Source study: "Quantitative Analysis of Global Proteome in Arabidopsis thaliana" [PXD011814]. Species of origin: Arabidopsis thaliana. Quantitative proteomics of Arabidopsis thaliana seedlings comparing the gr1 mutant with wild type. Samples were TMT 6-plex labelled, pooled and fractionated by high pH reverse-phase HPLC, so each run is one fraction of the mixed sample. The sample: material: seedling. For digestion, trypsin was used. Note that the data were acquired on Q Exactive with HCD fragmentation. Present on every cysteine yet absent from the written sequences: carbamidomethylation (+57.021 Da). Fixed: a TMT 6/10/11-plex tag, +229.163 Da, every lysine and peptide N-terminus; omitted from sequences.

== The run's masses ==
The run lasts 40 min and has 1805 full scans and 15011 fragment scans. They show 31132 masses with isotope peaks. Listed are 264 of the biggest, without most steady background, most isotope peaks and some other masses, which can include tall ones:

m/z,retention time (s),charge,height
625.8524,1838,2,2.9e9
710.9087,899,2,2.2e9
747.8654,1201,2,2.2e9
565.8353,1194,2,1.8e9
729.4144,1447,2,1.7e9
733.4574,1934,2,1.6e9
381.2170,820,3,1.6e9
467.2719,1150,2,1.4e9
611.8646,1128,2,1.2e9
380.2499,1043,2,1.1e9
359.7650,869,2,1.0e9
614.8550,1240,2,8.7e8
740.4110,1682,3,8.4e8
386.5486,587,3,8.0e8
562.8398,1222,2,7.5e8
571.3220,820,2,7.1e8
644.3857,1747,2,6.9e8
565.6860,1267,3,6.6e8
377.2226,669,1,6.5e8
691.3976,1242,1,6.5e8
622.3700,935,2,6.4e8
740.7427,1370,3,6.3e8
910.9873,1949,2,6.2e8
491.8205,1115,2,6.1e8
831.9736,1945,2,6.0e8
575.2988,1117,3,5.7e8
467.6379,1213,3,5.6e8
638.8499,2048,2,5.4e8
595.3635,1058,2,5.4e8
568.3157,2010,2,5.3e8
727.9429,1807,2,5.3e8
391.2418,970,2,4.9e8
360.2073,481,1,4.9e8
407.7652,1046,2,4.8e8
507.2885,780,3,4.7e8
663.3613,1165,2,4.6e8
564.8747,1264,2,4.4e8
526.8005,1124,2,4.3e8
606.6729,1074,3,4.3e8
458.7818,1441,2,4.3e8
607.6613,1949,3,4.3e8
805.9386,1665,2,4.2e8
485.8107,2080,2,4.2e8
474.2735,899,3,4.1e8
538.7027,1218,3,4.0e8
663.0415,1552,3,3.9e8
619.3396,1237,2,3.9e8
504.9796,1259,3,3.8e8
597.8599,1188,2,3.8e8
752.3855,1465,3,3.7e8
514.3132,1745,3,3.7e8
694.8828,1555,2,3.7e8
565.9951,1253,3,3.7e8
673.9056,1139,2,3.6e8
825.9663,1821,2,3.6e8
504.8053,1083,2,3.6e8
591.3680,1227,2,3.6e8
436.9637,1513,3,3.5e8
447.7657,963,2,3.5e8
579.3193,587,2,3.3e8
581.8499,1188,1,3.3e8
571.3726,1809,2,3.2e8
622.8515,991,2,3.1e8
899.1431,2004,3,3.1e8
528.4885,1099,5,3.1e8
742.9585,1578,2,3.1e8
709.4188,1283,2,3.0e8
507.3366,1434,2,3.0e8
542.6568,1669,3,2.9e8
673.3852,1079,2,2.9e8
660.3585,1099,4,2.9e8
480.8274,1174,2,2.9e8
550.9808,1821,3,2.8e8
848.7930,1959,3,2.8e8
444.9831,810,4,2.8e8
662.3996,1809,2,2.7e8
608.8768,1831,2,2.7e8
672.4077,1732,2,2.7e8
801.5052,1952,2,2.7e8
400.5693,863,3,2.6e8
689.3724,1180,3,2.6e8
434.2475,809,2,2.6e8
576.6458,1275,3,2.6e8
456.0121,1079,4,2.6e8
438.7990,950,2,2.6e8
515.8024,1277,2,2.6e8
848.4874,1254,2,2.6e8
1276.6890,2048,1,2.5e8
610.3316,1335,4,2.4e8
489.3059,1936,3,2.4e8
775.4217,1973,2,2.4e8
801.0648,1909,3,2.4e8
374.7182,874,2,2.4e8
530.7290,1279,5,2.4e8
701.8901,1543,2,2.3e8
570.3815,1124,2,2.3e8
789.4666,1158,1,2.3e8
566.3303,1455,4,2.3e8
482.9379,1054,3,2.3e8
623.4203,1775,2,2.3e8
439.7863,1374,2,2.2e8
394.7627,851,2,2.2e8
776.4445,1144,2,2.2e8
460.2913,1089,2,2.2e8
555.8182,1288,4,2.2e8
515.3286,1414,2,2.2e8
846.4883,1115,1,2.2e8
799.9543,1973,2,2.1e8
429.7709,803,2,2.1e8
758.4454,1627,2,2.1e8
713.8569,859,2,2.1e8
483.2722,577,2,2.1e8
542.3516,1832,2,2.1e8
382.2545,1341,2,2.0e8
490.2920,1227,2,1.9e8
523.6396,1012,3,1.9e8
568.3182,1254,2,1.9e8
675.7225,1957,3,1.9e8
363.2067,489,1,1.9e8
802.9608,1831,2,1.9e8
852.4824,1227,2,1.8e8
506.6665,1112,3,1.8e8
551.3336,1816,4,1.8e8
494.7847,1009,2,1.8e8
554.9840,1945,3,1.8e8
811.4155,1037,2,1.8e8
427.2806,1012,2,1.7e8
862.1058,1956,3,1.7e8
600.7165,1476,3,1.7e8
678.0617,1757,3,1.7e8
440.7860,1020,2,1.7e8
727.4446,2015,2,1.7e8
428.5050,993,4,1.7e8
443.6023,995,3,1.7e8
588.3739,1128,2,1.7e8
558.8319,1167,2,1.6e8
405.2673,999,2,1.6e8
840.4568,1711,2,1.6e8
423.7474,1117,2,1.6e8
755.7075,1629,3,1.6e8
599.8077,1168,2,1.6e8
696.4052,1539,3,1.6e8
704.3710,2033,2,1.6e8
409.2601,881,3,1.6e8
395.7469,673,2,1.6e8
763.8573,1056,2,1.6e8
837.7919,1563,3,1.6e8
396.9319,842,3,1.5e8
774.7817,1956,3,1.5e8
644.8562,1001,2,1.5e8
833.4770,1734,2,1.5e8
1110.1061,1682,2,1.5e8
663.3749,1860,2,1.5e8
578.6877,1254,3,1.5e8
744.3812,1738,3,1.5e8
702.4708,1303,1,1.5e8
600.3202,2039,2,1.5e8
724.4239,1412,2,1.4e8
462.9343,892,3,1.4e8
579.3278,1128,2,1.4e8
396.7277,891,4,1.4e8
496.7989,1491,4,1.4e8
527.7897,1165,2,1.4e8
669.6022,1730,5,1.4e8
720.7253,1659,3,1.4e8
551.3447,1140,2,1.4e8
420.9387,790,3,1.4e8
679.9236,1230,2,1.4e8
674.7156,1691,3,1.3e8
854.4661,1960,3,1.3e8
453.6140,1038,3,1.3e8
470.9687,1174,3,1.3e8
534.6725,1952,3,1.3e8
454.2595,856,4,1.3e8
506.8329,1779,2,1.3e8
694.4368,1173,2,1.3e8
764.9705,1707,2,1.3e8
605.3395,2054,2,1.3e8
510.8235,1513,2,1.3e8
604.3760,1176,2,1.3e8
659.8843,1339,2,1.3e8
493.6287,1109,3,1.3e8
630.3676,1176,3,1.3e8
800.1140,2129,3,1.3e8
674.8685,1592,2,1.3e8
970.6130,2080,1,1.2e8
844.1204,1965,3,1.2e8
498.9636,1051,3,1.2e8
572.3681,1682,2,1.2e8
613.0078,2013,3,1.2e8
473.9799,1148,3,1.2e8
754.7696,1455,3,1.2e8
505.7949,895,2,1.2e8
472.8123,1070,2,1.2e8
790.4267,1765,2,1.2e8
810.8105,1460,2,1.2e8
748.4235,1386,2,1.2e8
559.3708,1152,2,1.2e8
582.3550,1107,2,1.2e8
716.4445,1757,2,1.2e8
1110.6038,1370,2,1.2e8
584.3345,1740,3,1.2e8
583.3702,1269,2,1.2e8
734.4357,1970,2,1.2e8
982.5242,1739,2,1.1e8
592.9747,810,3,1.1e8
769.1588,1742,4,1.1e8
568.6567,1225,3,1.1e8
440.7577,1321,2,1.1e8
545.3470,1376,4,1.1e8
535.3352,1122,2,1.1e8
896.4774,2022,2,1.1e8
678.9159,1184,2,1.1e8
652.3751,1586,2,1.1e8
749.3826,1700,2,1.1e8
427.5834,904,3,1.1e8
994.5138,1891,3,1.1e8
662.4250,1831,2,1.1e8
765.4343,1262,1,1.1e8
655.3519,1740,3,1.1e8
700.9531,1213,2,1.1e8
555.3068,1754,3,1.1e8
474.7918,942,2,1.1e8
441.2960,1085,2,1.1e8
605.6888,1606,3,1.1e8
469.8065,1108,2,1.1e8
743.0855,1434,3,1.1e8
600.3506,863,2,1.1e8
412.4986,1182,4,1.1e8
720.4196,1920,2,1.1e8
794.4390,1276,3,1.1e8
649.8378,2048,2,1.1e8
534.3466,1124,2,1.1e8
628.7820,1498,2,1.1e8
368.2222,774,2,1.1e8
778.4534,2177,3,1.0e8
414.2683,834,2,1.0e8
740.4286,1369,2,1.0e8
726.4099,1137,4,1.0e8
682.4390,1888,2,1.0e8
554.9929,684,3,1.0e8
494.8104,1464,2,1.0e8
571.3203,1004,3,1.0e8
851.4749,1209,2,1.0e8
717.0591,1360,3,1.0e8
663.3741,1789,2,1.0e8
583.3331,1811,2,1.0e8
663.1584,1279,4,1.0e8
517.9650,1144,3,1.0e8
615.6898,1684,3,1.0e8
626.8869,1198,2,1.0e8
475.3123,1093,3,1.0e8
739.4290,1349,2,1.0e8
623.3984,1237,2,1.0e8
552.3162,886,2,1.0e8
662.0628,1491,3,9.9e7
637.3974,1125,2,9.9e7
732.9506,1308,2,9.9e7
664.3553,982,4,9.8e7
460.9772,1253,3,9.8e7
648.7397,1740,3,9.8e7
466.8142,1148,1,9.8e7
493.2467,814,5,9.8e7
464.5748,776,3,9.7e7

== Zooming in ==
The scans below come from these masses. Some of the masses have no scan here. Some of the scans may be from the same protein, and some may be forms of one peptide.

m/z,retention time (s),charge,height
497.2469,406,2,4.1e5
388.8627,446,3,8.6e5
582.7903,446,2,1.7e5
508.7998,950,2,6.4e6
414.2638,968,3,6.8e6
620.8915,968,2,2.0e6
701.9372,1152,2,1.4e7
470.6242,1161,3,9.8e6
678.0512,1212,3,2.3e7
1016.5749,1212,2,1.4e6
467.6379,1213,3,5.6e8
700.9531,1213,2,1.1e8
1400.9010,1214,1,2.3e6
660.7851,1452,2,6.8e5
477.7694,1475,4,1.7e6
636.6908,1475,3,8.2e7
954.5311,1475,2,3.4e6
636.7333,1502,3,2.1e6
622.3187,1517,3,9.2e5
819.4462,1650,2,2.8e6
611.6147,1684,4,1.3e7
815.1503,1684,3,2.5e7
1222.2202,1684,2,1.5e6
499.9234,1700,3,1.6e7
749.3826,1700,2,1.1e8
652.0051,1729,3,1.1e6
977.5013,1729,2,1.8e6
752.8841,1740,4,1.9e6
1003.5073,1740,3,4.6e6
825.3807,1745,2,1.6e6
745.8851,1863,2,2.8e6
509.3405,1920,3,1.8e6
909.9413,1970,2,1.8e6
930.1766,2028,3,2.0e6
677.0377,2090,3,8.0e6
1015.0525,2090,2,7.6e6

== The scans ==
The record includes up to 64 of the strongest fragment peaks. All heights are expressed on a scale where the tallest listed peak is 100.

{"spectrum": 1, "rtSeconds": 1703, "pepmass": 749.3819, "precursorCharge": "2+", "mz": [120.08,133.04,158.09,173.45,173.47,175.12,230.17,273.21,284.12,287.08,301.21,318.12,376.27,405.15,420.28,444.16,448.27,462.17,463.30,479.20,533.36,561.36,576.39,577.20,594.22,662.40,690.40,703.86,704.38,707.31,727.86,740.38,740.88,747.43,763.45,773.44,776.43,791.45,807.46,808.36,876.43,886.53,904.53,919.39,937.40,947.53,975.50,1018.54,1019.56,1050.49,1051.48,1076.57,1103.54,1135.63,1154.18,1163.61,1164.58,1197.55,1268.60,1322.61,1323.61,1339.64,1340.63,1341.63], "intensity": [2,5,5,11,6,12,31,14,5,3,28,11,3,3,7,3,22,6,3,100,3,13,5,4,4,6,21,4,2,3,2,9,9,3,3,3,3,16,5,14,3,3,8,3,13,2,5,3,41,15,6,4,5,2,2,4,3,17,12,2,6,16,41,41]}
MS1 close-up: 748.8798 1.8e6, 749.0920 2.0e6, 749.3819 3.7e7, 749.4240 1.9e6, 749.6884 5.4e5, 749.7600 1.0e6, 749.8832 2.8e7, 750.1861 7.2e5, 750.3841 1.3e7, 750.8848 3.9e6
Match: AFLETLDGSCR
Probability correct: 99%
From: Porphobilinogen deaminase, chloroplastic (HEMC, Q43316)
What each peak is:
| m/z | ion |
|---|---|
| 175.12 | y1 +R |
| 479.20 | y4 +GSC |
| 594.22 | y5 +D |
| 707.31 | y6 +L |
| 808.36 | y7 +T |
| 937.40 | y8 +E |
| 1050.49 | y9 +L |
| 1197.55 | y10 +F |
| 301.21 | b1 +A |
| 448.27 | b2 +F |
| 561.36 | b3 +L |
| 690.40 | b4 +E |
| 791.45 | b5 +T |
| 904.53 | b6 +L |
| 1019.56 | b7 +D |
| 1076.57 | b8 +G |
| 1163.61 | b9 +S |
| 158.09 | y1-17 |
| 318.12 | y2-17 |
| 405.15 | y3-17 |
| 462.17 | y4-17 |
| 577.20 | y5-17 |
| 919.39 | y8-18 |
| 773.44 | b5-18 |
| 886.53 | b6-18 |
| 273.21 | a1 |
| 420.28 | a2 |
| 533.36 | a3 |
| 662.40 | a4 |
| 740.38 | parent-18^2 |
| 740.88 | parent-17^2 |
| 120.08 | imm. F |
| 133.04 | imm. C(cam) |
| 230.17 | whole tag |

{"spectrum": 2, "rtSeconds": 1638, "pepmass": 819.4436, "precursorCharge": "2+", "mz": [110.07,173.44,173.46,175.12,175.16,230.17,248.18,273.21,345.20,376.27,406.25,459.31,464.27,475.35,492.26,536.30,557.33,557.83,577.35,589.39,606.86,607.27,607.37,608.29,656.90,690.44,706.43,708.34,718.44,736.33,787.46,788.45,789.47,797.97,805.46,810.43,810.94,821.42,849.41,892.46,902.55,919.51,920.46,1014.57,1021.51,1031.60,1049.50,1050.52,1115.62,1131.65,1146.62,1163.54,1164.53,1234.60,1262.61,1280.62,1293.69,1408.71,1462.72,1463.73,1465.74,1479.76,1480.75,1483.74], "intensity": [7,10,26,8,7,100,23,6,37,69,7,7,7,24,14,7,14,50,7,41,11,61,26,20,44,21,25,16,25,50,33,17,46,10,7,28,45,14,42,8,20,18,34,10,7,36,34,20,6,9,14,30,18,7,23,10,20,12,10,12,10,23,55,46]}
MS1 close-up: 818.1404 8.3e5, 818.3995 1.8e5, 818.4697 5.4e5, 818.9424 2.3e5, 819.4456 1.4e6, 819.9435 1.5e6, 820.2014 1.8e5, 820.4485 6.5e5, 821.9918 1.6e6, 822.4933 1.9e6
Match: DFDELAENVK
Probability correct: 99%
From: Lon protease homolog 1, mitochondrial (LON1, P93655)
What each peak is:
| m/z | ion |
|---|---|
| 376.27 | y1 +K |
| 475.35 | y2 +V |
| 589.39 | y3 +N |
| 718.44 | y4 +E |
| 789.47 | y5 +A |
| 902.55 | y6 +L |
| 1031.60 | y7 +E |
| 1146.62 | y8 +D |
| 1293.69 | y9 +F |
| 345.20 | b1 +D |
| 492.26 | b2 +F |
| 736.33 | b4 +DE |
| 849.41 | b5 +L |
| 920.46 | b6 +A |
| 1049.50 | b7 +E |
| 1163.54 | b8 +N |
| 1262.61 | b9 +V |
| 1014.57 | y7-17 |
| 464.27 | a2 |
| 708.34 | a4 |
| 821.42 | a5 |
| 892.46 | a6 |
| 1021.51 | a7 |
| 810.43 | parent-18^2 |
| 810.94 | parent-17^2 |
| 230.17 | whole tag |

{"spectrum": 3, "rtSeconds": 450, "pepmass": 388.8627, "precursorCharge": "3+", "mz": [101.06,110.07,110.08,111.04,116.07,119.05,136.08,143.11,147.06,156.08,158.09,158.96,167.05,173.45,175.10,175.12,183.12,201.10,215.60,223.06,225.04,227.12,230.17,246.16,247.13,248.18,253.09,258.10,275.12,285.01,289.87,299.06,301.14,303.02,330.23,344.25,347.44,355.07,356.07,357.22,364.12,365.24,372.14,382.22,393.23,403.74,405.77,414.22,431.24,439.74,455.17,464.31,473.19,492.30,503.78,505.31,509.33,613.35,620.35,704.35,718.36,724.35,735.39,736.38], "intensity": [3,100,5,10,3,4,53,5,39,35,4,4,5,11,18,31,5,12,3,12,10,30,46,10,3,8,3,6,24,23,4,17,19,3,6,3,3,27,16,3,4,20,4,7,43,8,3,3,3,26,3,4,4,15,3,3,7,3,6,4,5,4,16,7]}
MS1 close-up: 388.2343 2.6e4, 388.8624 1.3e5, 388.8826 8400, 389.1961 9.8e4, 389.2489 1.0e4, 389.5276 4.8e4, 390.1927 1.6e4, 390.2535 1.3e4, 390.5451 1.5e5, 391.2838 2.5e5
Match: YVQDHHH
Probability correct: 85%
Lower-ranked matches: another sequence or form 15%
From: NADH dehydrogenase [ubiquinone] iron-sulfur protein 6, mitochondrial (At3g03070, Q9M9M6)
What each peak is:
| m/z | ion |
|---|---|
| 156.08 | y1 +H |
| 215.60 | y3^2 +HH |
| 393.23 | b1 +Y |
| 492.30 | b2 +V |
| 620.35 | b3 +Q |
| 735.39 | b4 +D |
| 275.12 | y2-18 |
| 718.36 | b4-17 |
| 365.24 | a1 |
| 464.31 | a2 |
| 110.07 | imm. H |
| 136.08 | imm. Y |
| 230.17 | whole tag |

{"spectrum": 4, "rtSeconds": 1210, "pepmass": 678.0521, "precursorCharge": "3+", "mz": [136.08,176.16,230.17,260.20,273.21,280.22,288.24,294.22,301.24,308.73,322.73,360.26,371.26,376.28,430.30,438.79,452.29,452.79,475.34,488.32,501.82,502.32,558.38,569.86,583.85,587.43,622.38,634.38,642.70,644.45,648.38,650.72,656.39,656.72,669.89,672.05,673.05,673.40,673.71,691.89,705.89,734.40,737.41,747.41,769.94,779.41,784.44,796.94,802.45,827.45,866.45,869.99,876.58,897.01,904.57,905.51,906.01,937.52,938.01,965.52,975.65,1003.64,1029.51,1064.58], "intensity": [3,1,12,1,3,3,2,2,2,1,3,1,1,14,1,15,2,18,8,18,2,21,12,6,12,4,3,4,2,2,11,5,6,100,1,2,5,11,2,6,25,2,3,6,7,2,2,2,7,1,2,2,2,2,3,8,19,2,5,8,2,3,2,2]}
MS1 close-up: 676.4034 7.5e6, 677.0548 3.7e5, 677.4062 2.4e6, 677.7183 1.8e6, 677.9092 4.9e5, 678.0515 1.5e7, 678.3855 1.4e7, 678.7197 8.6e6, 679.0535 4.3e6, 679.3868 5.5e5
Match: KGPYVYEDM(ox)VK
Probability correct: 99%
From: Porphobilinogen deaminase, chloroplastic (HEMC, Q43316)
What each peak is:
| m/z | ion |
|---|---|
| 376.28 | y1 +K |
| 475.34 | y2 +V |
| 622.38 | y3 +M(ox) |
| 737.41 | y4 +D |
| 866.45 | y5 +E |
| 1029.51 | y6 +Y |
| 587.43 | b1 +K |
| 294.22 | b1^2 |
| 644.45 | b2 +G |
| 322.73 | b2^2 |
| 371.26 | b3^2 +P |
| 904.57 | b4 +Y |
| 452.79 | b4^2 |
| 1003.64 | b5 +V |
| 502.32 | b5^2 |
| 583.85 | b6^2 +Y |
| 648.38 | b7^2 +E |
| 705.89 | b8^2 +D |
| 779.41 | b9^2 +M(ox) |
| 558.38 | y3-64 |
| 802.45 | y5-64 |
| 965.52 | y6-64 |
| 1064.58 | y7-64 |
| 876.58 | a4 |
| 975.65 | a5 |
| 656.72 | parent-64^3 |
| 672.05 | parent-18^3 |
| 136.08 | imm. Y |
| 230.17 | whole tag |

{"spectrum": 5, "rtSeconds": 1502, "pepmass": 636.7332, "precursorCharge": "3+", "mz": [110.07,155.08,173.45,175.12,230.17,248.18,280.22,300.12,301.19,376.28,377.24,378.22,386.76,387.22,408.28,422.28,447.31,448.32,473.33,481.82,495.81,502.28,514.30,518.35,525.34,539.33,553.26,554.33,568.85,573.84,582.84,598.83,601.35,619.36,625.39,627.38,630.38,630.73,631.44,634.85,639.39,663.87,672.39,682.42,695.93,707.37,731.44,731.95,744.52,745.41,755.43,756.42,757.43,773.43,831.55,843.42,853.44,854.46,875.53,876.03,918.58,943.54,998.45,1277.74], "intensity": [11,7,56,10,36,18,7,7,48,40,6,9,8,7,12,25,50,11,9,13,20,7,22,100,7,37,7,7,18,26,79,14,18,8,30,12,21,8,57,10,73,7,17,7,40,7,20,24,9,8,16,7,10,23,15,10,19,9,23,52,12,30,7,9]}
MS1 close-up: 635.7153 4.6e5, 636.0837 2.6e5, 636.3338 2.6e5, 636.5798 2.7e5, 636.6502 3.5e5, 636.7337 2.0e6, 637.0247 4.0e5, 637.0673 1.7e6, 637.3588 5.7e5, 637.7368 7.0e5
Match: KQGAFSSLIAAK
Probability correct: 99%
From: Galacturonosyltransferase 8 (GAUT8, Q9LSG3)
What each peak is:
| m/z | ion |
|---|---|
| 376.28 | y1 +K |
| 447.31 | y2 +A |
| 518.35 | y3 +A |
| 631.44 | y4 +I |
| 744.52 | y5 +L |
| 831.55 | y6 +S |
| 918.58 | y7 +S |
| 568.85 | y9^2 +AF |
| 386.76 | b3^2 +KQG |
| 422.28 | b4^2 +A |
| 495.81 | b5^2 +F |
| 539.33 | b6^2 +S |
| 582.84 | b7^2 +S |
| 1277.74 | b8 +L |
| 639.39 | b8^2 |
| 695.93 | b9^2 +I |
| 731.44 | b10^2 +A |
| 573.84 | b7-18^2 |
| 630.38 | b8-18^2 |
| 630.73 | parent-18^3 |
| 230.17 | whole tag |
| 731.95 | b10^2+i |

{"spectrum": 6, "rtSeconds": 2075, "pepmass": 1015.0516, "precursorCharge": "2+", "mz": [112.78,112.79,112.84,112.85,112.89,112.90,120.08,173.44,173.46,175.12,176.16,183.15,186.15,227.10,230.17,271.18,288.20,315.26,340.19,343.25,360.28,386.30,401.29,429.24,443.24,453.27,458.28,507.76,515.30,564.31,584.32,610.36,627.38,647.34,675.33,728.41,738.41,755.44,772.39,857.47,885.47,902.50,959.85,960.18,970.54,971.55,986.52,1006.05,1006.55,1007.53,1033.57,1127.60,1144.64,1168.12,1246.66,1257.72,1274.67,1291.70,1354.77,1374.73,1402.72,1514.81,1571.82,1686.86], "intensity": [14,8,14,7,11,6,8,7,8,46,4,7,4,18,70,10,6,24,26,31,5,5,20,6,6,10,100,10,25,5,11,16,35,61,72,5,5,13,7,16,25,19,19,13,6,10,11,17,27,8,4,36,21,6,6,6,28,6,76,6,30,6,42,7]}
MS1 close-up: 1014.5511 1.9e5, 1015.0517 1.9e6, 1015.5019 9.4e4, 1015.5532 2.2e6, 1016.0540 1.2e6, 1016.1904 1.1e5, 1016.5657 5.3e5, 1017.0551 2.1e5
Match: LN(deam)GCPIELFQPEILR
Probability correct: 99%
From: Small ribosomal subunit protein uS9z (RPS16A, Q9SK22) (or a close relative)
What each peak is:
| m/z | ion |
|---|---|
| 175.12 | y1 +R |
| 288.20 | y2 +L |
| 401.29 | y3 +I |
| 627.38 | y5 +PE |
| 755.44 | y6 +Q |
| 902.50 | y7 +F |
| 1144.64 | y9 +EL |
| 1257.72 | y10 +I |
| 1354.77 | y11 +P |
| 1514.81 | y12 +C |
| 1571.82 | y13 +G |
| 1686.86 | y14 +N(deam) |
| 343.25 | b1 +L |
| 458.28 | b2 +N(deam) |
| 515.30 | b3 +G |
| 675.33 | b4 +C |
| 772.39 | b5 +P |
| 885.47 | b6 +I |
| 1127.60 | b8 +EL |
| 1274.67 | b9 +F |
| 1402.72 | b10 +Q |
| 271.18 | y2-17 |
| 610.36 | y5-17 |
| 738.41 | y6-17 |
| 564.31 | y9-17^2 |
| 315.26 | a1 |
| 647.34 | a4 |
| 857.47 | a6 |
| 1246.66 | a9 |
| 1374.73 | a10 |
| 1006.05 | parent-18^2 |
| 1006.55 | parent-17^2 |
| 227.10 | PE internal |
| 340.19 | PIE internal |
| 453.27 | PIEL internal |
| 120.08 | imm. F |
| 230.17 | whole tag |

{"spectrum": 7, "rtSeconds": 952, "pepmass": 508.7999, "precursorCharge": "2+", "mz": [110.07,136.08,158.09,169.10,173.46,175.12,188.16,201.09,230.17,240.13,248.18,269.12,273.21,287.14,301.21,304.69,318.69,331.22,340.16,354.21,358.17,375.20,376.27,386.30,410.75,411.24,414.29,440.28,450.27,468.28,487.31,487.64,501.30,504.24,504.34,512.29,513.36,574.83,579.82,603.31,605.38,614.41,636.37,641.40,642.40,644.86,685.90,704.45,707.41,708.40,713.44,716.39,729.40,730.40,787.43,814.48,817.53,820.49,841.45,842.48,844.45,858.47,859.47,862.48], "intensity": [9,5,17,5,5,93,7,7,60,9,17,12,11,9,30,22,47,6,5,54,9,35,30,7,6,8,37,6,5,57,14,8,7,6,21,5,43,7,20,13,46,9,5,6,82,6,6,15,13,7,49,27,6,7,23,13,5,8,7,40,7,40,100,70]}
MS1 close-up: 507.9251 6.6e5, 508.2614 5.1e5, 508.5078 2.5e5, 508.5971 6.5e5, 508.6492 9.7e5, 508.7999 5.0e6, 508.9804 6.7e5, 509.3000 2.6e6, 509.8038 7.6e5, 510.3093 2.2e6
Match: ALVEAER
Probability correct: 50%
Lower-ranked matches: AIVEAER 50%
The sequence fits with Ile and with Leu.
From: SH3 domain-containing protein 1 (SH3P1, Q9C865)
What each peak is for the first candidate:
| m/z | ion |
|---|---|
| 175.12 | y1 +R |
| 375.20 | y3 +AE |
| 504.24 | y4 +E |
| 603.31 | y5 +V |
| 716.39 | y6 +L |
| 301.21 | b1 +A |
| 414.29 | b2 +L |
| 513.36 | b3 +V |
| 642.40 | b4 +E |
| 713.44 | b5 +A |
| 842.48 | b6 +E |
| 158.09 | y1-17 |
| 287.14 | y2-17 |
| 358.17 | y3-17 |
| 273.21 | a1 |
| 386.30 | a2 |
| 614.41 | a4 |
| 230.17 | whole tag |

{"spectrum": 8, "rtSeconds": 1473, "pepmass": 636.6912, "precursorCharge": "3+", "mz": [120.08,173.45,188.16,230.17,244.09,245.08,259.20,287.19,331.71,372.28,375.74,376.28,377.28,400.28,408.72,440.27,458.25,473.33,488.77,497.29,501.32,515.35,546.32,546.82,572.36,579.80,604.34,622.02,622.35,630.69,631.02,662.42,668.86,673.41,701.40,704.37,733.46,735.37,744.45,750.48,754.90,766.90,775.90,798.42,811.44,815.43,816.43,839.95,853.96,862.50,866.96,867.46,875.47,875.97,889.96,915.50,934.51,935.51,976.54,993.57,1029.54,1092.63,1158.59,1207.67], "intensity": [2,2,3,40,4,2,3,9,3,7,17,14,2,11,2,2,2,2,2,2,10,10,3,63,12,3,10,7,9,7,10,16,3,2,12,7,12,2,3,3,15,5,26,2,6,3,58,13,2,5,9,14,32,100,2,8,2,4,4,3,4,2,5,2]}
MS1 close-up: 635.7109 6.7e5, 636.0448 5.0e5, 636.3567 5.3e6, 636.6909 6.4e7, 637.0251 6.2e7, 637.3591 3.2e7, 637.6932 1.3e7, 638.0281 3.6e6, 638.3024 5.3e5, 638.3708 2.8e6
Match: GLTAEDVNEAFRK
Probability correct: 99%
From: Glyceraldehyde-3-phosphate dehydrogenase GAPB, chloroplastic (GAPB, P25857)
What each peak is:
| m/z | ion |
|---|---|
| 750.48 | y4 |
| 375.74 | y4^2 |
| 440.27 | y5^2 +E |
| 993.57 | y6 +N |
| 497.29 | y6^2 |
| 1092.63 | y7 +V |
| 546.82 | y7^2 |
| 1207.67 | y8 +D |
| 604.34 | y8^2 |
| 668.86 | y9^2 +E |
| 704.37 | y10^2 +A |
| 754.90 | y11^2 +T |
| 811.44 | y12^2 +L |
| 287.19 | b1 +G |
| 400.28 | b2 +L |
| 501.32 | b3 +T |
| 572.36 | b4 +A |
| 701.40 | b5 +E |
| 816.43 | b6 +D |
| 915.50 | b7 +V |
| 1029.54 | b8 +N |
| 1158.59 | b9 +E |
| 766.90 | b12^2 +AFR |
| 515.35 | y2-17 |
| 662.42 | y3-17 |
| 331.71 | y3-17^2 |
| 733.46 | y4-17 |
| 862.50 | y5-17 |
| 976.54 | y6-17 |
| 488.77 | y6-17^2 |
| 798.42 | b6-18 |
| 259.20 | a1 |
| 372.28 | a2 |
| 473.33 | a3 |
| 673.41 | a5 |
| 630.69 | parent-18^3 |
| 631.02 | parent-17^3 |
| 244.09 | NE internal |
| 245.08 | ED internal |
| 120.08 | imm. F |
| 230.17 | whole tag |

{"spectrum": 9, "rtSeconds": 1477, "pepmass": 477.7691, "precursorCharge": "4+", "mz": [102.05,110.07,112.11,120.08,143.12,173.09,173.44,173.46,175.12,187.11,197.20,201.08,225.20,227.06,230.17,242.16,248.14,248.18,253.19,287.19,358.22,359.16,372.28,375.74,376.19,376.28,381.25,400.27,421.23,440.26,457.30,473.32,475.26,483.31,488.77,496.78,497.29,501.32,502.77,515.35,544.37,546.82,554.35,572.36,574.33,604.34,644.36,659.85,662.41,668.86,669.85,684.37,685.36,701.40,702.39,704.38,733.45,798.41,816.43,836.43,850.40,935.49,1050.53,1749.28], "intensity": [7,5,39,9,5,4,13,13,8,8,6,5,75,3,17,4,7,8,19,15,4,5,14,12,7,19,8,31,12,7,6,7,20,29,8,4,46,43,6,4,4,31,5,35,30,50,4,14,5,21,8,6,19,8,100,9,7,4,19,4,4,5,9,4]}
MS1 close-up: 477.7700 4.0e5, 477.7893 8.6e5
Same neutral mass as scan 8, at another charge and at about the same time. Recurring here: scan 8's b6, y4^2, y5^2, y6^2, y7^2, y8^2, y9^2 and y10^2.
Match: GLTAEDVNEAFRK
Probability correct: 99%
From: Glyceraldehyde-3-phosphate dehydrogenase GAPB, chloroplastic (GAPB, P25857)
What each peak is:
| m/z | ion |
|---|---|
| 376.28 | y1 +K |
| 375.74 | y4^2 +AFR |
| 440.26 | y5^2 +E |
| 497.29 | y6^2 +N |
| 546.82 | y7^2 +V |
| 604.34 | y8^2 +D |
| 668.86 | y9^2 +E |
| 704.38 | y10^2 +A |
| 287.19 | b1 +G |
| 400.27 | b2 +L |
| 501.32 | b3 +T |
| 572.36 | b4 +A |
| 701.40 | b5 +E |
| 816.43 | b6 +D |
| 515.35 | y2-17 |
| 662.41 | y3-17 |
| 733.45 | y4-17 |
| 488.77 | y6-17^2 |
| 659.85 | y9-18^2 |
| 483.31 | b3-18 |
| 554.35 | b4-18 |
| 798.41 | b6-18 |
| 372.28 | a2 |
| 473.32 | a3 |
| 544.37 | a4 |
| 173.09 | TA internal |
| 201.08 | AE internal |
| 102.05 | imm. E |
| 120.08 | imm. F |
| 230.17 | whole tag |

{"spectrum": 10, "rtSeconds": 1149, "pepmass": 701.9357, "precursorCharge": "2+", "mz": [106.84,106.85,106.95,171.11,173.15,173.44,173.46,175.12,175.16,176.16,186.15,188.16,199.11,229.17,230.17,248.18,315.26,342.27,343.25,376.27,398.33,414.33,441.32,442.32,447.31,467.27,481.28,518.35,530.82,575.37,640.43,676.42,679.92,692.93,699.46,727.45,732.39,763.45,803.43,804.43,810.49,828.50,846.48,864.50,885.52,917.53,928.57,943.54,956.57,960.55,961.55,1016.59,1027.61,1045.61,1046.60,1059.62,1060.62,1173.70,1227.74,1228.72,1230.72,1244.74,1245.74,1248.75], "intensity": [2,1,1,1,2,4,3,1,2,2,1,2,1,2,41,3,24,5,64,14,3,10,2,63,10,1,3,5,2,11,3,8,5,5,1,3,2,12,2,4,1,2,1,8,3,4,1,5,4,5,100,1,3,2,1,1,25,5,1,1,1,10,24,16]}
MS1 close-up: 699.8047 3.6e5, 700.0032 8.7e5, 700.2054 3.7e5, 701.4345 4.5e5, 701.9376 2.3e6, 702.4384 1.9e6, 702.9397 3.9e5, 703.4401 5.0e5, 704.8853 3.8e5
Match: IVPTSTGAAK
Probability correct: 99%
From: Glyceraldehyde-3-phosphate dehydrogenase GAPB, chloroplastic (GAPB, P25857) (or a close relative)
What each peak is:
| m/z | ion |
|---|---|
| 376.27 | y1 +K |
| 447.31 | y2 +A |
| 518.35 | y3 +A |
| 575.37 | y4 +G |
| 676.42 | y5 +T |
| 763.45 | y6 +S |
| 864.50 | y7 +T |
| 961.55 | y8 +P |
| 481.28 | y8^2 |
| 1060.62 | y9 +V |
| 530.82 | y9^2 |
| 343.25 | b1 +I |
| 442.32 | b2 +V |
| 640.43 | b4 +PT |
| 727.45 | b5 +S |
| 828.50 | b6 +T |
| 885.52 | b7 +G |
| 956.57 | b8 +A |
| 1027.61 | b9 +A |
| 846.48 | y7-18 |
| 943.54 | y8-18 |
| 810.49 | b6-18 |
| 315.26 | a1 |
| 414.33 | a2 |
| 699.46 | a5 |
| 692.93 | parent-18^2 |
| 171.11 | PT-28 internal |
| 199.11 | PT internal |
| 230.17 | whole tag |

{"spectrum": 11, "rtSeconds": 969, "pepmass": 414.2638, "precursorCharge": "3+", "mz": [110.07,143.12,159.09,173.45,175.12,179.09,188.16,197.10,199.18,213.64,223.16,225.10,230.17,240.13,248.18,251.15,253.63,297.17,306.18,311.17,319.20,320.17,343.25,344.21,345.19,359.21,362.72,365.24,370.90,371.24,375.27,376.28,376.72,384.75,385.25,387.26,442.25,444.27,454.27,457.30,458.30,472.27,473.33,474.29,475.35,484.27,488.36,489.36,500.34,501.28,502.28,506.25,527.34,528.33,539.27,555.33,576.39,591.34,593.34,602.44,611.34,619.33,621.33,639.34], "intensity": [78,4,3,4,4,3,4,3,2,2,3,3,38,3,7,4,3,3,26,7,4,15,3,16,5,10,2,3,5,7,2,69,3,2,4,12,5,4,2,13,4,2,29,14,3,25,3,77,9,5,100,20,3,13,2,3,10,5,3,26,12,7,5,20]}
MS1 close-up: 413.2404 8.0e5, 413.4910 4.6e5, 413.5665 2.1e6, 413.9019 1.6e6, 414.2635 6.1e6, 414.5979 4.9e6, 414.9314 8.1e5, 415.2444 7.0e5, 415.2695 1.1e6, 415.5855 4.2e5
Match: NASHLLK
Probability correct: 95%
From: Glyceraldehyde-3-phosphate dehydrogenase GAPB, chloroplastic (GAPB, P25857)
What each peak is:
| m/z | ion |
|---|---|
| 376.28 | y1 +K |
| 489.36 | y2 +L |
| 602.44 | y3 +L |
| 344.21 | b1 +N |
| 502.28 | b3 +AS |
| 639.34 | b4 +H |
| 320.17 | b4^2 |
| 376.72 | b5^2 +L |
| 484.27 | b3-18 |
| 621.33 | b4-18 |
| 311.17 | b4-18^2 |
| 387.26 | a2 |
| 474.29 | a3 |
| 611.34 | a4 |
| 197.10 | SH-28 internal |
| 223.16 | HL-28 internal |
| 225.10 | SH internal |
| 251.15 | HL internal |
| 110.07 | imm. H |
| 230.17 | whole tag |

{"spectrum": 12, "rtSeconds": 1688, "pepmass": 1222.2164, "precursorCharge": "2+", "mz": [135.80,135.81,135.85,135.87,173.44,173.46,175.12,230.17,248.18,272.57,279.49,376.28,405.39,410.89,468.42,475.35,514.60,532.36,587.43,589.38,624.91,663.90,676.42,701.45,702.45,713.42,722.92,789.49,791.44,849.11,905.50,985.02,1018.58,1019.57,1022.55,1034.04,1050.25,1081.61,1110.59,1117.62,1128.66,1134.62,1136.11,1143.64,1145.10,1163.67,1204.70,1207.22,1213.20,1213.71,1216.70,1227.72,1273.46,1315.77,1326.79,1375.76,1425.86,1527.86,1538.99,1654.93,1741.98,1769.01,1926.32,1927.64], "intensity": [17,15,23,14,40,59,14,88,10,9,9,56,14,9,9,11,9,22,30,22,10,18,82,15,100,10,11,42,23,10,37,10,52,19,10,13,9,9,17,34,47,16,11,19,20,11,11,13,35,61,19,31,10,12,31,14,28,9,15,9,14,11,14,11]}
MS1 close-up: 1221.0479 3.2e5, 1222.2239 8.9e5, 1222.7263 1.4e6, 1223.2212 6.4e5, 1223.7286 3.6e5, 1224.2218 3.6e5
Match: KDSPLEVVVLNDSGGVK
Probability correct: 99%
From: Glyceraldehyde-3-phosphate dehydrogenase GAPB, chloroplastic (GAPB, P25857)
What each peak is:
| m/z | ion |
|---|---|
| 376.28 | y1 +K |
| 475.35 | y2 +V |
| 532.36 | y3 +G |
| 589.38 | y4 +G |
| 676.42 | y5 +S |
| 791.44 | y6 +D |
| 905.50 | y7 +N |
| 1018.58 | y8 +L |
| 1117.62 | y9 +V |
| 1216.70 | y10 +V |
| 1315.77 | y11 +V |
| 722.92 | y12^2 +E |
| 1654.93 | y14 +PL |
| 1741.98 | y15 +S |
| 587.43 | b1 +K |
| 702.45 | b2 +D |
| 789.49 | b3 +S |
| 1128.66 | b6 +PLE |
| 1227.72 | b7 +V |
| 1326.79 | b8 +V |
| 663.90 | b8^2 |
| 1425.86 | b9 +V |
| 1213.20 | parent-18^2 |
| 1213.71 | parent-17^2 |
| 230.17 | whole tag |

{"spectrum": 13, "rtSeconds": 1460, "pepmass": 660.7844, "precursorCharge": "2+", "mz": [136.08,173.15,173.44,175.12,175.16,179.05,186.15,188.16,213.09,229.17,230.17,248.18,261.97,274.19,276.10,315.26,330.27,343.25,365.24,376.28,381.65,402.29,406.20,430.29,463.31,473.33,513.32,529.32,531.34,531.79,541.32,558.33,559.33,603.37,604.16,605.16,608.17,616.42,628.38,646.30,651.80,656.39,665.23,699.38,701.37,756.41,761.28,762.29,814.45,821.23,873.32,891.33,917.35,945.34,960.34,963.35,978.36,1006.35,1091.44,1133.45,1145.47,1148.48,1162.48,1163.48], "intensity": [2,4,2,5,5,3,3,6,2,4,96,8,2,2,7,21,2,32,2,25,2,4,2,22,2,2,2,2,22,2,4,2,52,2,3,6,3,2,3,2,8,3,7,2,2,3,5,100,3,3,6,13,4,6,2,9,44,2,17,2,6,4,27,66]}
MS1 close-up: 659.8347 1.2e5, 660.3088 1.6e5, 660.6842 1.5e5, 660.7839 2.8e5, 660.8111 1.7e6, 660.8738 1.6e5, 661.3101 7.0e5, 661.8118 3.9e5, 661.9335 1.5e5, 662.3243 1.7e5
Match: unknown

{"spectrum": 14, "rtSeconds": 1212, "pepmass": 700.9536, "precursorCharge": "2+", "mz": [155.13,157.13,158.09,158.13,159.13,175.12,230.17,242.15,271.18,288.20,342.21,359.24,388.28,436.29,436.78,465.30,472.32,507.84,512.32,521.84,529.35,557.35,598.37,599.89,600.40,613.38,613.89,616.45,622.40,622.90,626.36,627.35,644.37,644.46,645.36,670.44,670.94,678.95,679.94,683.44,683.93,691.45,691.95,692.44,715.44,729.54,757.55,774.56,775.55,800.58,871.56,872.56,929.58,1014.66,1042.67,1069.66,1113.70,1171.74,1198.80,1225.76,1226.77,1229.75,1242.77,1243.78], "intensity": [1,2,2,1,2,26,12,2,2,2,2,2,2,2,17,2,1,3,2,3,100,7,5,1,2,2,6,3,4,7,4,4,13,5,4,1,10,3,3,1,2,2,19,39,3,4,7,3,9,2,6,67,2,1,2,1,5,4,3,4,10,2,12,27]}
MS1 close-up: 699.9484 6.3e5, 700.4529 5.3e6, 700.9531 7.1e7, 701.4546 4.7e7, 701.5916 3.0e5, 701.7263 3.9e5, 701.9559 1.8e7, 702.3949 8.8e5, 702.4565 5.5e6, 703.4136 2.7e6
Match: GKLN(deam)GIALR
Probability correct: 99%
From: Glyceraldehyde-3-phosphate dehydrogenase GAPB, chloroplastic (GAPB, P25857) (or a close relative)
What each peak is:
| m/z | ion |
|---|---|
| 175.12 | y1 +R |
| 288.20 | y2 +L |
| 359.24 | y3 +A |
| 472.32 | y4 +I |
| 529.35 | y5 +G |
| 644.37 | y6 +N(deam) |
| 872.56 | b4 |
| 436.78 | b4^2 |
| 929.58 | b5 +G |
| 465.30 | b5^2 |
| 1042.67 | b6 +I |
| 521.84 | b6^2 |
| 1113.70 | b7 +A |
| 557.35 | b7^2 |
| 1226.77 | b8 +L |
| 613.89 | b8^2 |
| 158.09 | y1-17 |
| 271.18 | y2-17 |
| 342.21 | y3-17 |
| 512.32 | y5-17 |
| 627.35 | y6-17 |
| 616.45 | a2 |
| 729.54 | a3 |
| 1014.66 | a6 |
| 1198.80 | a8 |
| 691.95 | parent-18^2 |
| 692.44 | parent-17^2 |
| 242.15 | GIA internal |
| 230.17 | whole tag |

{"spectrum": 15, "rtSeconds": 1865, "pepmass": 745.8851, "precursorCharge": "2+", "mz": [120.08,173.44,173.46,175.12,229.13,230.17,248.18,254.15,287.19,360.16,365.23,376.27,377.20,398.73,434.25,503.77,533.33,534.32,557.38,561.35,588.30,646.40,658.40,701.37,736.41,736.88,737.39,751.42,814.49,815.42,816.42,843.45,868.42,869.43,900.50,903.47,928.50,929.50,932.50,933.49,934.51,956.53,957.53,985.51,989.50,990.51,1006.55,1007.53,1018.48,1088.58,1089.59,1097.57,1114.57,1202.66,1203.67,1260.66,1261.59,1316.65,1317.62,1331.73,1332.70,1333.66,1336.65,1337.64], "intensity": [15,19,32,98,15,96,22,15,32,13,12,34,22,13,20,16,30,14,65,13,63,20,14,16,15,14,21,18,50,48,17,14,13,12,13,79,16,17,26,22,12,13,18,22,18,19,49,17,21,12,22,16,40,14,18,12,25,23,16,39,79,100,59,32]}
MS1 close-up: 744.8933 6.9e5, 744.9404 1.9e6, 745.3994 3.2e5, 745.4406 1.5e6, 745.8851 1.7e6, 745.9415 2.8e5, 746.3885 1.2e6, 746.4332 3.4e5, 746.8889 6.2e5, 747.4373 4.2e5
Match: GWDLNLGEMAR
Probability correct: 99%
From: 6-phosphogluconate dehydrogenase, decarboxylating 3, chloroplastic (PGD3, Q9FFR3)
What each peak is:
| m/z | ion |
|---|---|
| 175.12 | y1 +R |
| 377.20 | y3 +MA |
| 903.47 | y8 |
| 1018.48 | y9 +D |
| 287.19 | b1 +G |
| 588.30 | b3 +WD |
| 701.37 | b4 +L |
| 815.42 | b5 +N |
| 928.50 | b6 +L |
| 1114.57 | b8 +GE |
| 1316.65 | b10 +MA |
| 229.13 | y2-17 |
| 360.16 | y3-17 |
| 736.88 | parent-18^2 |
| 230.17 | whole tag |
| 737.39 | parent-18^2+i |
| 929.50 | b6+i |

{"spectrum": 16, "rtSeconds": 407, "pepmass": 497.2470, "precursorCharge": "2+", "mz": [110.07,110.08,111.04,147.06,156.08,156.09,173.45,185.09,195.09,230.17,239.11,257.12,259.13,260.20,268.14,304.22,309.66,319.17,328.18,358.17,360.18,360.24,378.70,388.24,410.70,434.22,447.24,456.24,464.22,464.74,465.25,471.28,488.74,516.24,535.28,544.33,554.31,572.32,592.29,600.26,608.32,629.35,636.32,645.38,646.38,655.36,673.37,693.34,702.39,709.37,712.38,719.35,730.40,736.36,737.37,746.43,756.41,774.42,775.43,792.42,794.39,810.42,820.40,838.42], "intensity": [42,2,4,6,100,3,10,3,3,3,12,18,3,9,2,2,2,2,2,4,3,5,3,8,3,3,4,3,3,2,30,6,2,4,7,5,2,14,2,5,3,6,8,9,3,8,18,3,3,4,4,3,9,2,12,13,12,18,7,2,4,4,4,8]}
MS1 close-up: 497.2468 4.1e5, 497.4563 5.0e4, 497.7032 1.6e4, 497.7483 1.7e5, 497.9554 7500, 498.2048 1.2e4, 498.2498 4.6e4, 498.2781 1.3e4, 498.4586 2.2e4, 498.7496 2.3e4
Match: GTM(ox)TTTH
Probability correct: 98%
From: Glyceraldehyde-3-phosphate dehydrogenase GAPB, chloroplastic (GAPB, P25857) (or a close relative)
What each peak is:
| m/z | ion |
|---|---|
| 156.08 | y1 +H |
| 257.12 | y2 +T |
| 358.17 | y3 +T |
| 388.24 | b2 +GT |
| 535.28 | b3 +M(ox) |
| 636.32 | b4 +T |
| 737.37 | b5 +T |
| 838.42 | b6 +T |
| 239.11 | y2-18 |
| 471.28 | b3-64 |
| 572.32 | b4-64 |
| 673.37 | b5-64 |
| 719.35 | b5-18 |
| 774.42 | b6-64 |
| 820.40 | b6-18 |
| 360.24 | a2 |
| 608.32 | a4 |
| 709.37 | a5 |
| 810.42 | a6 |
| 465.25 | parent-64^2 |
| 110.07 | imm. H |
| 230.17 | whole tag |

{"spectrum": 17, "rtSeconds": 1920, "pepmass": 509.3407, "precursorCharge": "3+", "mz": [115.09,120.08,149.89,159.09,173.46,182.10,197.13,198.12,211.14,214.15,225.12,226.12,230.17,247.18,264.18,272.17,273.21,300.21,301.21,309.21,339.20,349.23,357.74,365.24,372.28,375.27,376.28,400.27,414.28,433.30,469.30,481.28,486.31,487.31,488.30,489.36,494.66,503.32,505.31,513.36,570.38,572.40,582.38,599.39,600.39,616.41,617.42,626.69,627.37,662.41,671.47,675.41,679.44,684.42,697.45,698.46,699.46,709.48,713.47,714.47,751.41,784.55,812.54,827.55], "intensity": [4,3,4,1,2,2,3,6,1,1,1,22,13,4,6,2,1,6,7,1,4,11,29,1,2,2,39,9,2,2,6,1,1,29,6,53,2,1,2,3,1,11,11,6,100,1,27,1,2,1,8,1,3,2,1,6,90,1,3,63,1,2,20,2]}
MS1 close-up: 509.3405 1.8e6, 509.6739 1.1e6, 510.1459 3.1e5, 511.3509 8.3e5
Match: AVSLVLPQLK
Probability correct: 99%
From: Glyceraldehyde-3-phosphate dehydrogenase GAPB, chloroplastic (GAPB, P25857)
What each peak is:
| m/z | ion |
|---|---|
| 376.28 | y1 +K |
| 489.36 | y2 +L |
| 617.42 | y3 +Q |
| 309.21 | y3^2 |
| 714.47 | y4 +P |
| 357.74 | y4^2 |
| 827.55 | y5 +L |
| 414.28 | y5^2 |
| 301.21 | b1 +A |
| 400.27 | b2 +V |
| 487.31 | b3 +S |
| 600.39 | b4 +L |
| 699.46 | b5 +V |
| 812.54 | b6 +L |
| 697.45 | y4-17 |
| 349.23 | y4-17^2 |
| 469.30 | b3-18 |
| 582.38 | b4-18 |
| 273.21 | a1 |
| 372.28 | a2 |
| 572.40 | a4 |
| 671.47 | a5 |
| 784.55 | a6 |
| 198.12 | PQ-28 internal |
| 211.14 | LP internal |
| 226.12 | PQ internal |
| 339.20 | LPQ internal |
| 230.17 | whole tag |

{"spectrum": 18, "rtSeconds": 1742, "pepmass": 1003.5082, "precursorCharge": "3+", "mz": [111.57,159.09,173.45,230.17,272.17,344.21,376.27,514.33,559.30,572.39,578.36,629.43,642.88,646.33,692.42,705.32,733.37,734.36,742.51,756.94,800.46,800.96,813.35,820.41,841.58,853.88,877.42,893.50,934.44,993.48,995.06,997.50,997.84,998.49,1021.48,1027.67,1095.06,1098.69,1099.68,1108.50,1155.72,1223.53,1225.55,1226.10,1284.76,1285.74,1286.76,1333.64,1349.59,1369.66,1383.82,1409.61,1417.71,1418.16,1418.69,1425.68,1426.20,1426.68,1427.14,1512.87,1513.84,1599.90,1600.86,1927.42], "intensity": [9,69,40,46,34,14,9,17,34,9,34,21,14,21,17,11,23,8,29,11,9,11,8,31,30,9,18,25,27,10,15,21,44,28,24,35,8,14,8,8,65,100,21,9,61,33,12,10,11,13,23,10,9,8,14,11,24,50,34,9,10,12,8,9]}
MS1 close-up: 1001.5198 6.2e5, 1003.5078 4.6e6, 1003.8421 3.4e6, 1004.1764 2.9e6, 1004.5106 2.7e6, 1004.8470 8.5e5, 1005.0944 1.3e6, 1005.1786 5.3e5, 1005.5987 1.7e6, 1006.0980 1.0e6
Match: NSQSSSGGSSDWSEVEGAWVLKPR
Probability correct: 99%
From: AT5g47860/MCA23_20 (MCA23.20, Q9FIJ5)
What each peak is:
| m/z | ion |
|---|---|
| 272.17 | y2 +PR |
| 629.43 | y3 +K |
| 742.51 | y4 +L |
| 841.58 | y5 +V |
| 1027.67 | y6 +W |
| 514.33 | y6^2 |
| 1098.69 | y7 +A |
| 1155.72 | y8 +G |
| 578.36 | y8^2 |
| 1284.76 | y9 +E |
| 642.88 | y9^2 |
| 1383.82 | y10 +V |
| 692.42 | y10^2 |
| 1512.87 | y11 +E |
| 756.94 | y11^2 |
| 1599.90 | y12 +S |
| 800.46 | y12^2 |
| 893.50 | y13^2 +W |
| 1095.06 | y18^2 |
| 344.21 | b1 +N |
| 559.30 | b3 +SQ |
| 646.33 | b4 +S |
| 733.37 | b5 +S |
| 820.41 | b6 +S |
| 877.42 | b7 +G |
| 934.44 | b8 +G |
| 1021.48 | b9 +S |
| 1108.50 | b10 +S |
| 1223.53 | b11 +D |
| 1409.61 | b12 +W |
| 1417.71 | b23^2 |
| 993.48 | a9 |
| 997.50 | parent-18^3 |
| 997.84 | parent-17^3 |
| 159.09 | imm. W |
| 230.17 | whole tag |
| 800.96 | y12^2+i |

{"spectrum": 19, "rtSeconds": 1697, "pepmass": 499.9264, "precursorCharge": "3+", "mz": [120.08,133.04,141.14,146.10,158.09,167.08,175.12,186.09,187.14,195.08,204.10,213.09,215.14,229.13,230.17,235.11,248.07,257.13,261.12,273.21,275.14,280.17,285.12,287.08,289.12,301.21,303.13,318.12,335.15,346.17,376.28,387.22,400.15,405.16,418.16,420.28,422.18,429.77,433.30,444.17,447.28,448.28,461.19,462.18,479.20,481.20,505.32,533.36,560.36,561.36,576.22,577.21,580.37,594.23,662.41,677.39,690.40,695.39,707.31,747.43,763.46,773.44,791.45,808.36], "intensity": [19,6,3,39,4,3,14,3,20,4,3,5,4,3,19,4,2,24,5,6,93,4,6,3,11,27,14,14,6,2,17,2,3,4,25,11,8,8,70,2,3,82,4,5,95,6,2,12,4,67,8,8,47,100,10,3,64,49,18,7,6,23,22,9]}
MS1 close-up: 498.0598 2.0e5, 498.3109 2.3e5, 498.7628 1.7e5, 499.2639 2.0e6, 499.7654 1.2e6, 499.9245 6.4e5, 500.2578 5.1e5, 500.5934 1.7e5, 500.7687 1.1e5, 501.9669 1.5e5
The same neutral mass as scan 1, at another charge and at about the same time. Recurring here: that scan's b3, b4, b5, y1, y4, y5, y6 and y7.
Match: AFLETLDGSCR
Probability correct: 90%
From: Porphobilinogen deaminase, chloroplastic (HEMC, Q43316)
What each peak is:
| m/z | ion |
|---|---|
| 175.12 | y1 +R |
| 335.15 | y2 +C |
| 422.18 | y3 +S |
| 479.20 | y4 +G |
| 594.23 | y5 +D |
| 707.31 | y6 +L |
| 808.36 | y7 +T |
| 301.21 | b1 +A |
| 448.28 | b2 +F |
| 561.36 | b3 +L |
| 690.40 | b4 +E |
| 791.45 | b5 +T |
| 158.09 | y1-17 |
| 318.12 | y2-17 |
| 405.16 | y3-17 |
| 461.19 | y4-18 |
| 462.18 | y4-17 |
| 576.22 | y5-18 |
| 577.21 | y5-17 |
| 773.44 | b5-18 |
| 273.21 | a1 |
| 420.28 | a2 |
| 533.36 | a3 |
| 662.41 | a4 |
| 763.46 | a5 |
| 187.14 | TL-28 internal |
| 215.14 | TL internal |
| 248.07 | SC internal |
| 120.08 | imm. F |
| 133.04 | imm. C(cam) |
| 230.17 | whole tag |

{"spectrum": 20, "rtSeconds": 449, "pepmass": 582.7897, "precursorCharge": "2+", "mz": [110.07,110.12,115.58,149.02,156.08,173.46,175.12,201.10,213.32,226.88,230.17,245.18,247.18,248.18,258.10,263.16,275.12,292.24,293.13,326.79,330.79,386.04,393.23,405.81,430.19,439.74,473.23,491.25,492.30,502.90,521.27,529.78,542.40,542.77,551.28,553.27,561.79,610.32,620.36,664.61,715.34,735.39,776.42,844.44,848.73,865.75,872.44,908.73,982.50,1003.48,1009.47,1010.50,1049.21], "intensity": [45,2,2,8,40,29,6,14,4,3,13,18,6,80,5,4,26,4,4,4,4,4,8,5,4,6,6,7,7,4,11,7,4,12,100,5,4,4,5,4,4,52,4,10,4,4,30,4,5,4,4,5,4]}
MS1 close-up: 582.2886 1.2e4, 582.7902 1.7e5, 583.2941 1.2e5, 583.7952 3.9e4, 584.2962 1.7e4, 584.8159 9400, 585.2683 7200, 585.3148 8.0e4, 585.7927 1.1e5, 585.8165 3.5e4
Same neutral mass as scan 3, in a different charge state and at about the same time. Recurring here: scan 3's b1, b2, b3, b4 and y1.
Match: YVQDHHH
Probability correct: 99%
From: NADH dehydrogenase [ubiquinone] iron-sulfur protein 6, mitochondrial (At3g03070, Q9M9M6)
What each peak is:
| m/z | ion |
|---|---|
| 156.08 | y1 +H |
| 293.13 | y2 +H |
| 430.19 | y3 +H |
| 393.23 | b1 +Y |
| 492.30 | b2 +V |
| 620.36 | b3 +Q |
| 735.39 | b4 +D |
| 872.44 | b5 +H |
| 275.12 | y2-18 |
| 844.44 | a5 |
| 110.07 | imm. H |
| 230.17 | whole tag |

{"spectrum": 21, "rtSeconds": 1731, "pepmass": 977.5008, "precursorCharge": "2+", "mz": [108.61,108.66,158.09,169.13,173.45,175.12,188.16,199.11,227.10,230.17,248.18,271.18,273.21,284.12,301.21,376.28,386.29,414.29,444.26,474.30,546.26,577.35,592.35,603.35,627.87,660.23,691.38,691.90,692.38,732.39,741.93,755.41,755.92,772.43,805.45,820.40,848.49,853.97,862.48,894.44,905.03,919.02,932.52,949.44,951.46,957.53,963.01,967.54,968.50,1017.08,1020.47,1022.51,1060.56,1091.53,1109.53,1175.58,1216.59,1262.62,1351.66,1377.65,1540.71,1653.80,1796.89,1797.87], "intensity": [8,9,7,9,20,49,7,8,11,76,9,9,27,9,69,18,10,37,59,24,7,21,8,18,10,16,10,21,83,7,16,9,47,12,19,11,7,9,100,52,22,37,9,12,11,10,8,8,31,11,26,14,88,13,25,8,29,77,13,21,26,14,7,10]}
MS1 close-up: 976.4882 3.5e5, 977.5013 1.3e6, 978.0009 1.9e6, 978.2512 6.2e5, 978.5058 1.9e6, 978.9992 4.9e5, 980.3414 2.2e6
Match: ALYDSDGASIEESVLR
Probability correct: 99%
From: Galacturonosyltransferase 8 (GAUT8, Q9LSG3)
What each peak is:
| m/z | ion |
|---|---|
| 175.12 | y1 +R |
| 474.30 | y4 +SVL |
| 603.35 | y5 +E |
| 732.39 | y6 +E |
| 1060.56 | y10 |
| 1175.58 | y11 +D |
| 1262.62 | y12 +S |
| 1377.65 | y13 +D |
| 1540.71 | y14 +Y |
| 1653.80 | y15 +L |
| 301.21 | b1 +A |
| 414.29 | b2 +L |
| 577.35 | b3 +Y |
| 692.38 | b4 +D |
| 894.44 | b6 +SD |
| 951.46 | b7 +G |
| 1022.51 | b8 +A |
| 1109.53 | b9 +S |
| 1351.66 | b11 +IE |
| 158.09 | y1-17 |
| 271.18 | y2-17 |
| 1091.53 | b9-18 |
| 273.21 | a1 |
| 386.29 | a2 |
| 968.50 | parent-18^2 |
| 230.17 | whole tag |

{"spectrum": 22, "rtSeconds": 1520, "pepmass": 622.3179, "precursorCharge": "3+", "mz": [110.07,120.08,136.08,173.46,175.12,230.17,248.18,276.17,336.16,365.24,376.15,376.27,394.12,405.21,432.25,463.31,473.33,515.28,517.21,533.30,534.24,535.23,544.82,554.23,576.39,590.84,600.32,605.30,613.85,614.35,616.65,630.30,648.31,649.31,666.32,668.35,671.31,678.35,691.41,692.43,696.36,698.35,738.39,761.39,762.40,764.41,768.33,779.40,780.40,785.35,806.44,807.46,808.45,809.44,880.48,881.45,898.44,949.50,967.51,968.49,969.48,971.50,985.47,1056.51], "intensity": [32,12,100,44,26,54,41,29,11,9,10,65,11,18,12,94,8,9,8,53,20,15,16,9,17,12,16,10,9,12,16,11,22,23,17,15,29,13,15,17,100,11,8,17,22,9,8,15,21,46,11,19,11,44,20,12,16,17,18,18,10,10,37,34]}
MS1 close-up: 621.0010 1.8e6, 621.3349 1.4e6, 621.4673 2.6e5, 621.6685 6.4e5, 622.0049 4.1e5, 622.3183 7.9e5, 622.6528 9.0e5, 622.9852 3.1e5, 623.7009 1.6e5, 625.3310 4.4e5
Match: MATYLASLNHEETR
Probability correct: 99%
From: Porphobilinogen deaminase, chloroplastic (HEMC, Q43316)
What each peak is:
| m/z | ion |
|---|---|
| 175.12 | y1 +R |
| 276.17 | y2 +T |
| 405.21 | y3 +E |
| 671.31 | y5 +HE |
| 336.16 | y5^2 |
| 785.35 | y6 +N |
| 898.44 | y7 +L |
| 985.47 | y8 +S |
| 1056.51 | y9 +A |
| 432.25 | b2 +MA |
| 533.30 | b3 +T |
| 696.36 | b4 +Y |
| 809.44 | b5 +L |
| 880.48 | b6 +A |
| 967.51 | b7 +S |
| 768.33 | y6-17 |
| 515.28 | b3-18 |
| 678.35 | b4-18 |
| 949.50 | b7-18 |
| 616.65 | parent-17^3 |
| 110.07 | imm. H |
| 136.08 | imm. Y |
| 230.17 | whole tag |

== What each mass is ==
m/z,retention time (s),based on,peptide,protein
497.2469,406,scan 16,GTM(ox)TTTH,GAPB (or a close relative)
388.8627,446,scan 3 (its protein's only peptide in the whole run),YVQDHHH,At3g03070 (rests on one peptide)
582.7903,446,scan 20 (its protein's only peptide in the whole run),YVQDHHH,At3g03070 (rests on one peptide)
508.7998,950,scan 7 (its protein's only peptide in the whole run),ALVEAER (I or L uncertain),SH3P1 (rests on one peptide)
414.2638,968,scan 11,NASHLLK,GAPB
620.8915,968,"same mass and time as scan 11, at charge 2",NASHLLK,GAPB
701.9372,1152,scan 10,IVPTSTGAAK,GAPB (or a close relative)
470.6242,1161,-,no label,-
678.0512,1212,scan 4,KGPYVYEDM(ox)VK,HEMC
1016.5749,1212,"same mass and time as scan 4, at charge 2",KGPYVYEDM(ox)VK,HEMC
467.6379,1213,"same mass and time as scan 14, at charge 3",GKLN(deam)GIALR,GAPB (or a close relative)
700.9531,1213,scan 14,GKLN(deam)GIALR,GAPB (or a close relative)
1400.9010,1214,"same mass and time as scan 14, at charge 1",GKLN(deam)GIALR,GAPB (or a close relative)
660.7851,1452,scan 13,no label,-
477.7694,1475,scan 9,GLTAEDVNEAFRK,GAPB
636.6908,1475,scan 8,GLTAEDVNEAFRK,GAPB
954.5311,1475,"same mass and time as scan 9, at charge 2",GLTAEDVNEAFRK,GAPB
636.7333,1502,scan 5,KQGAFSSLIAAK,GAUT8
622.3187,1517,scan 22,MATYLASLNHEETR,HEMC
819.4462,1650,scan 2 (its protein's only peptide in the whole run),DFDELAENVK,LON1 (rests on one peptide)
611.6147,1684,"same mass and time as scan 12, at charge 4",KDSPLEVVVLNDSGGVK,GAPB
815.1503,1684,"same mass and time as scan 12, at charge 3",KDSPLEVVVLNDSGGVK,GAPB
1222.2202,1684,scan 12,KDSPLEVVVLNDSGGVK,GAPB
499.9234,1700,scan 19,AFLETLDGSCR,HEMC
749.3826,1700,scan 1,AFLETLDGSCR,HEMC
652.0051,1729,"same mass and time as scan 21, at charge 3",ALYDSDGASIEESVLR,GAUT8
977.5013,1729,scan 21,ALYDSDGASIEESVLR,GAUT8
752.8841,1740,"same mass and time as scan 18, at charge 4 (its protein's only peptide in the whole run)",NSQSSSGGSSDWSEVEGAWVLKPR,MCA23.20 (rests on one peptide)
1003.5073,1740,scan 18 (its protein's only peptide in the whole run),NSQSSSGGSSDWSEVEGAWVLKPR,MCA23.20 (rests on one peptide)
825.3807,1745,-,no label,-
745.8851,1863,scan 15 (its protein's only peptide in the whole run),GWDLNLGEMAR,PGD3 (rests on one peptide)
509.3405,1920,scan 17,AVSLVLPQLK,GAPB
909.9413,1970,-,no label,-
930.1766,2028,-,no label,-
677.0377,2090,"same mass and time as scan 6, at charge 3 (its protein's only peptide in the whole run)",LN(deam)GCPIELFQPEILR,RPS16A (or a close relative) (rests on one peptide)
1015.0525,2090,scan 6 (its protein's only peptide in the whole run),LN(deam)GCPIELFQPEILR,RPS16A (or a close relative) (rests on one peptide)

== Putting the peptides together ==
- Scans 1, 4, 19 and 22: 3 peptides of Porphobilinogen deaminase, chloroplastic (HEMC, Q43316). These scans cover residues 286-299, 307-317 and 352-362 of its 382 residues.
- Scans 5 and 21: 2 peptides of Galacturonosyltransferase 8 (GAUT8, Q9LSG3). These scans cover residues 133-148 and 197-208 of its 559 residues.
- Scans 8, 9, 10, 11, 12, 14, 16 and 17: 7 peptides of Glyceraldehyde-3-phosphate dehydrogenase GAPB, chloroplastic (GAPB, P25857). These scans cover residues 104-127, 256-262, 288-316 and 335-347 of its 447 residues. 3 of the peptides could also come from a close relative.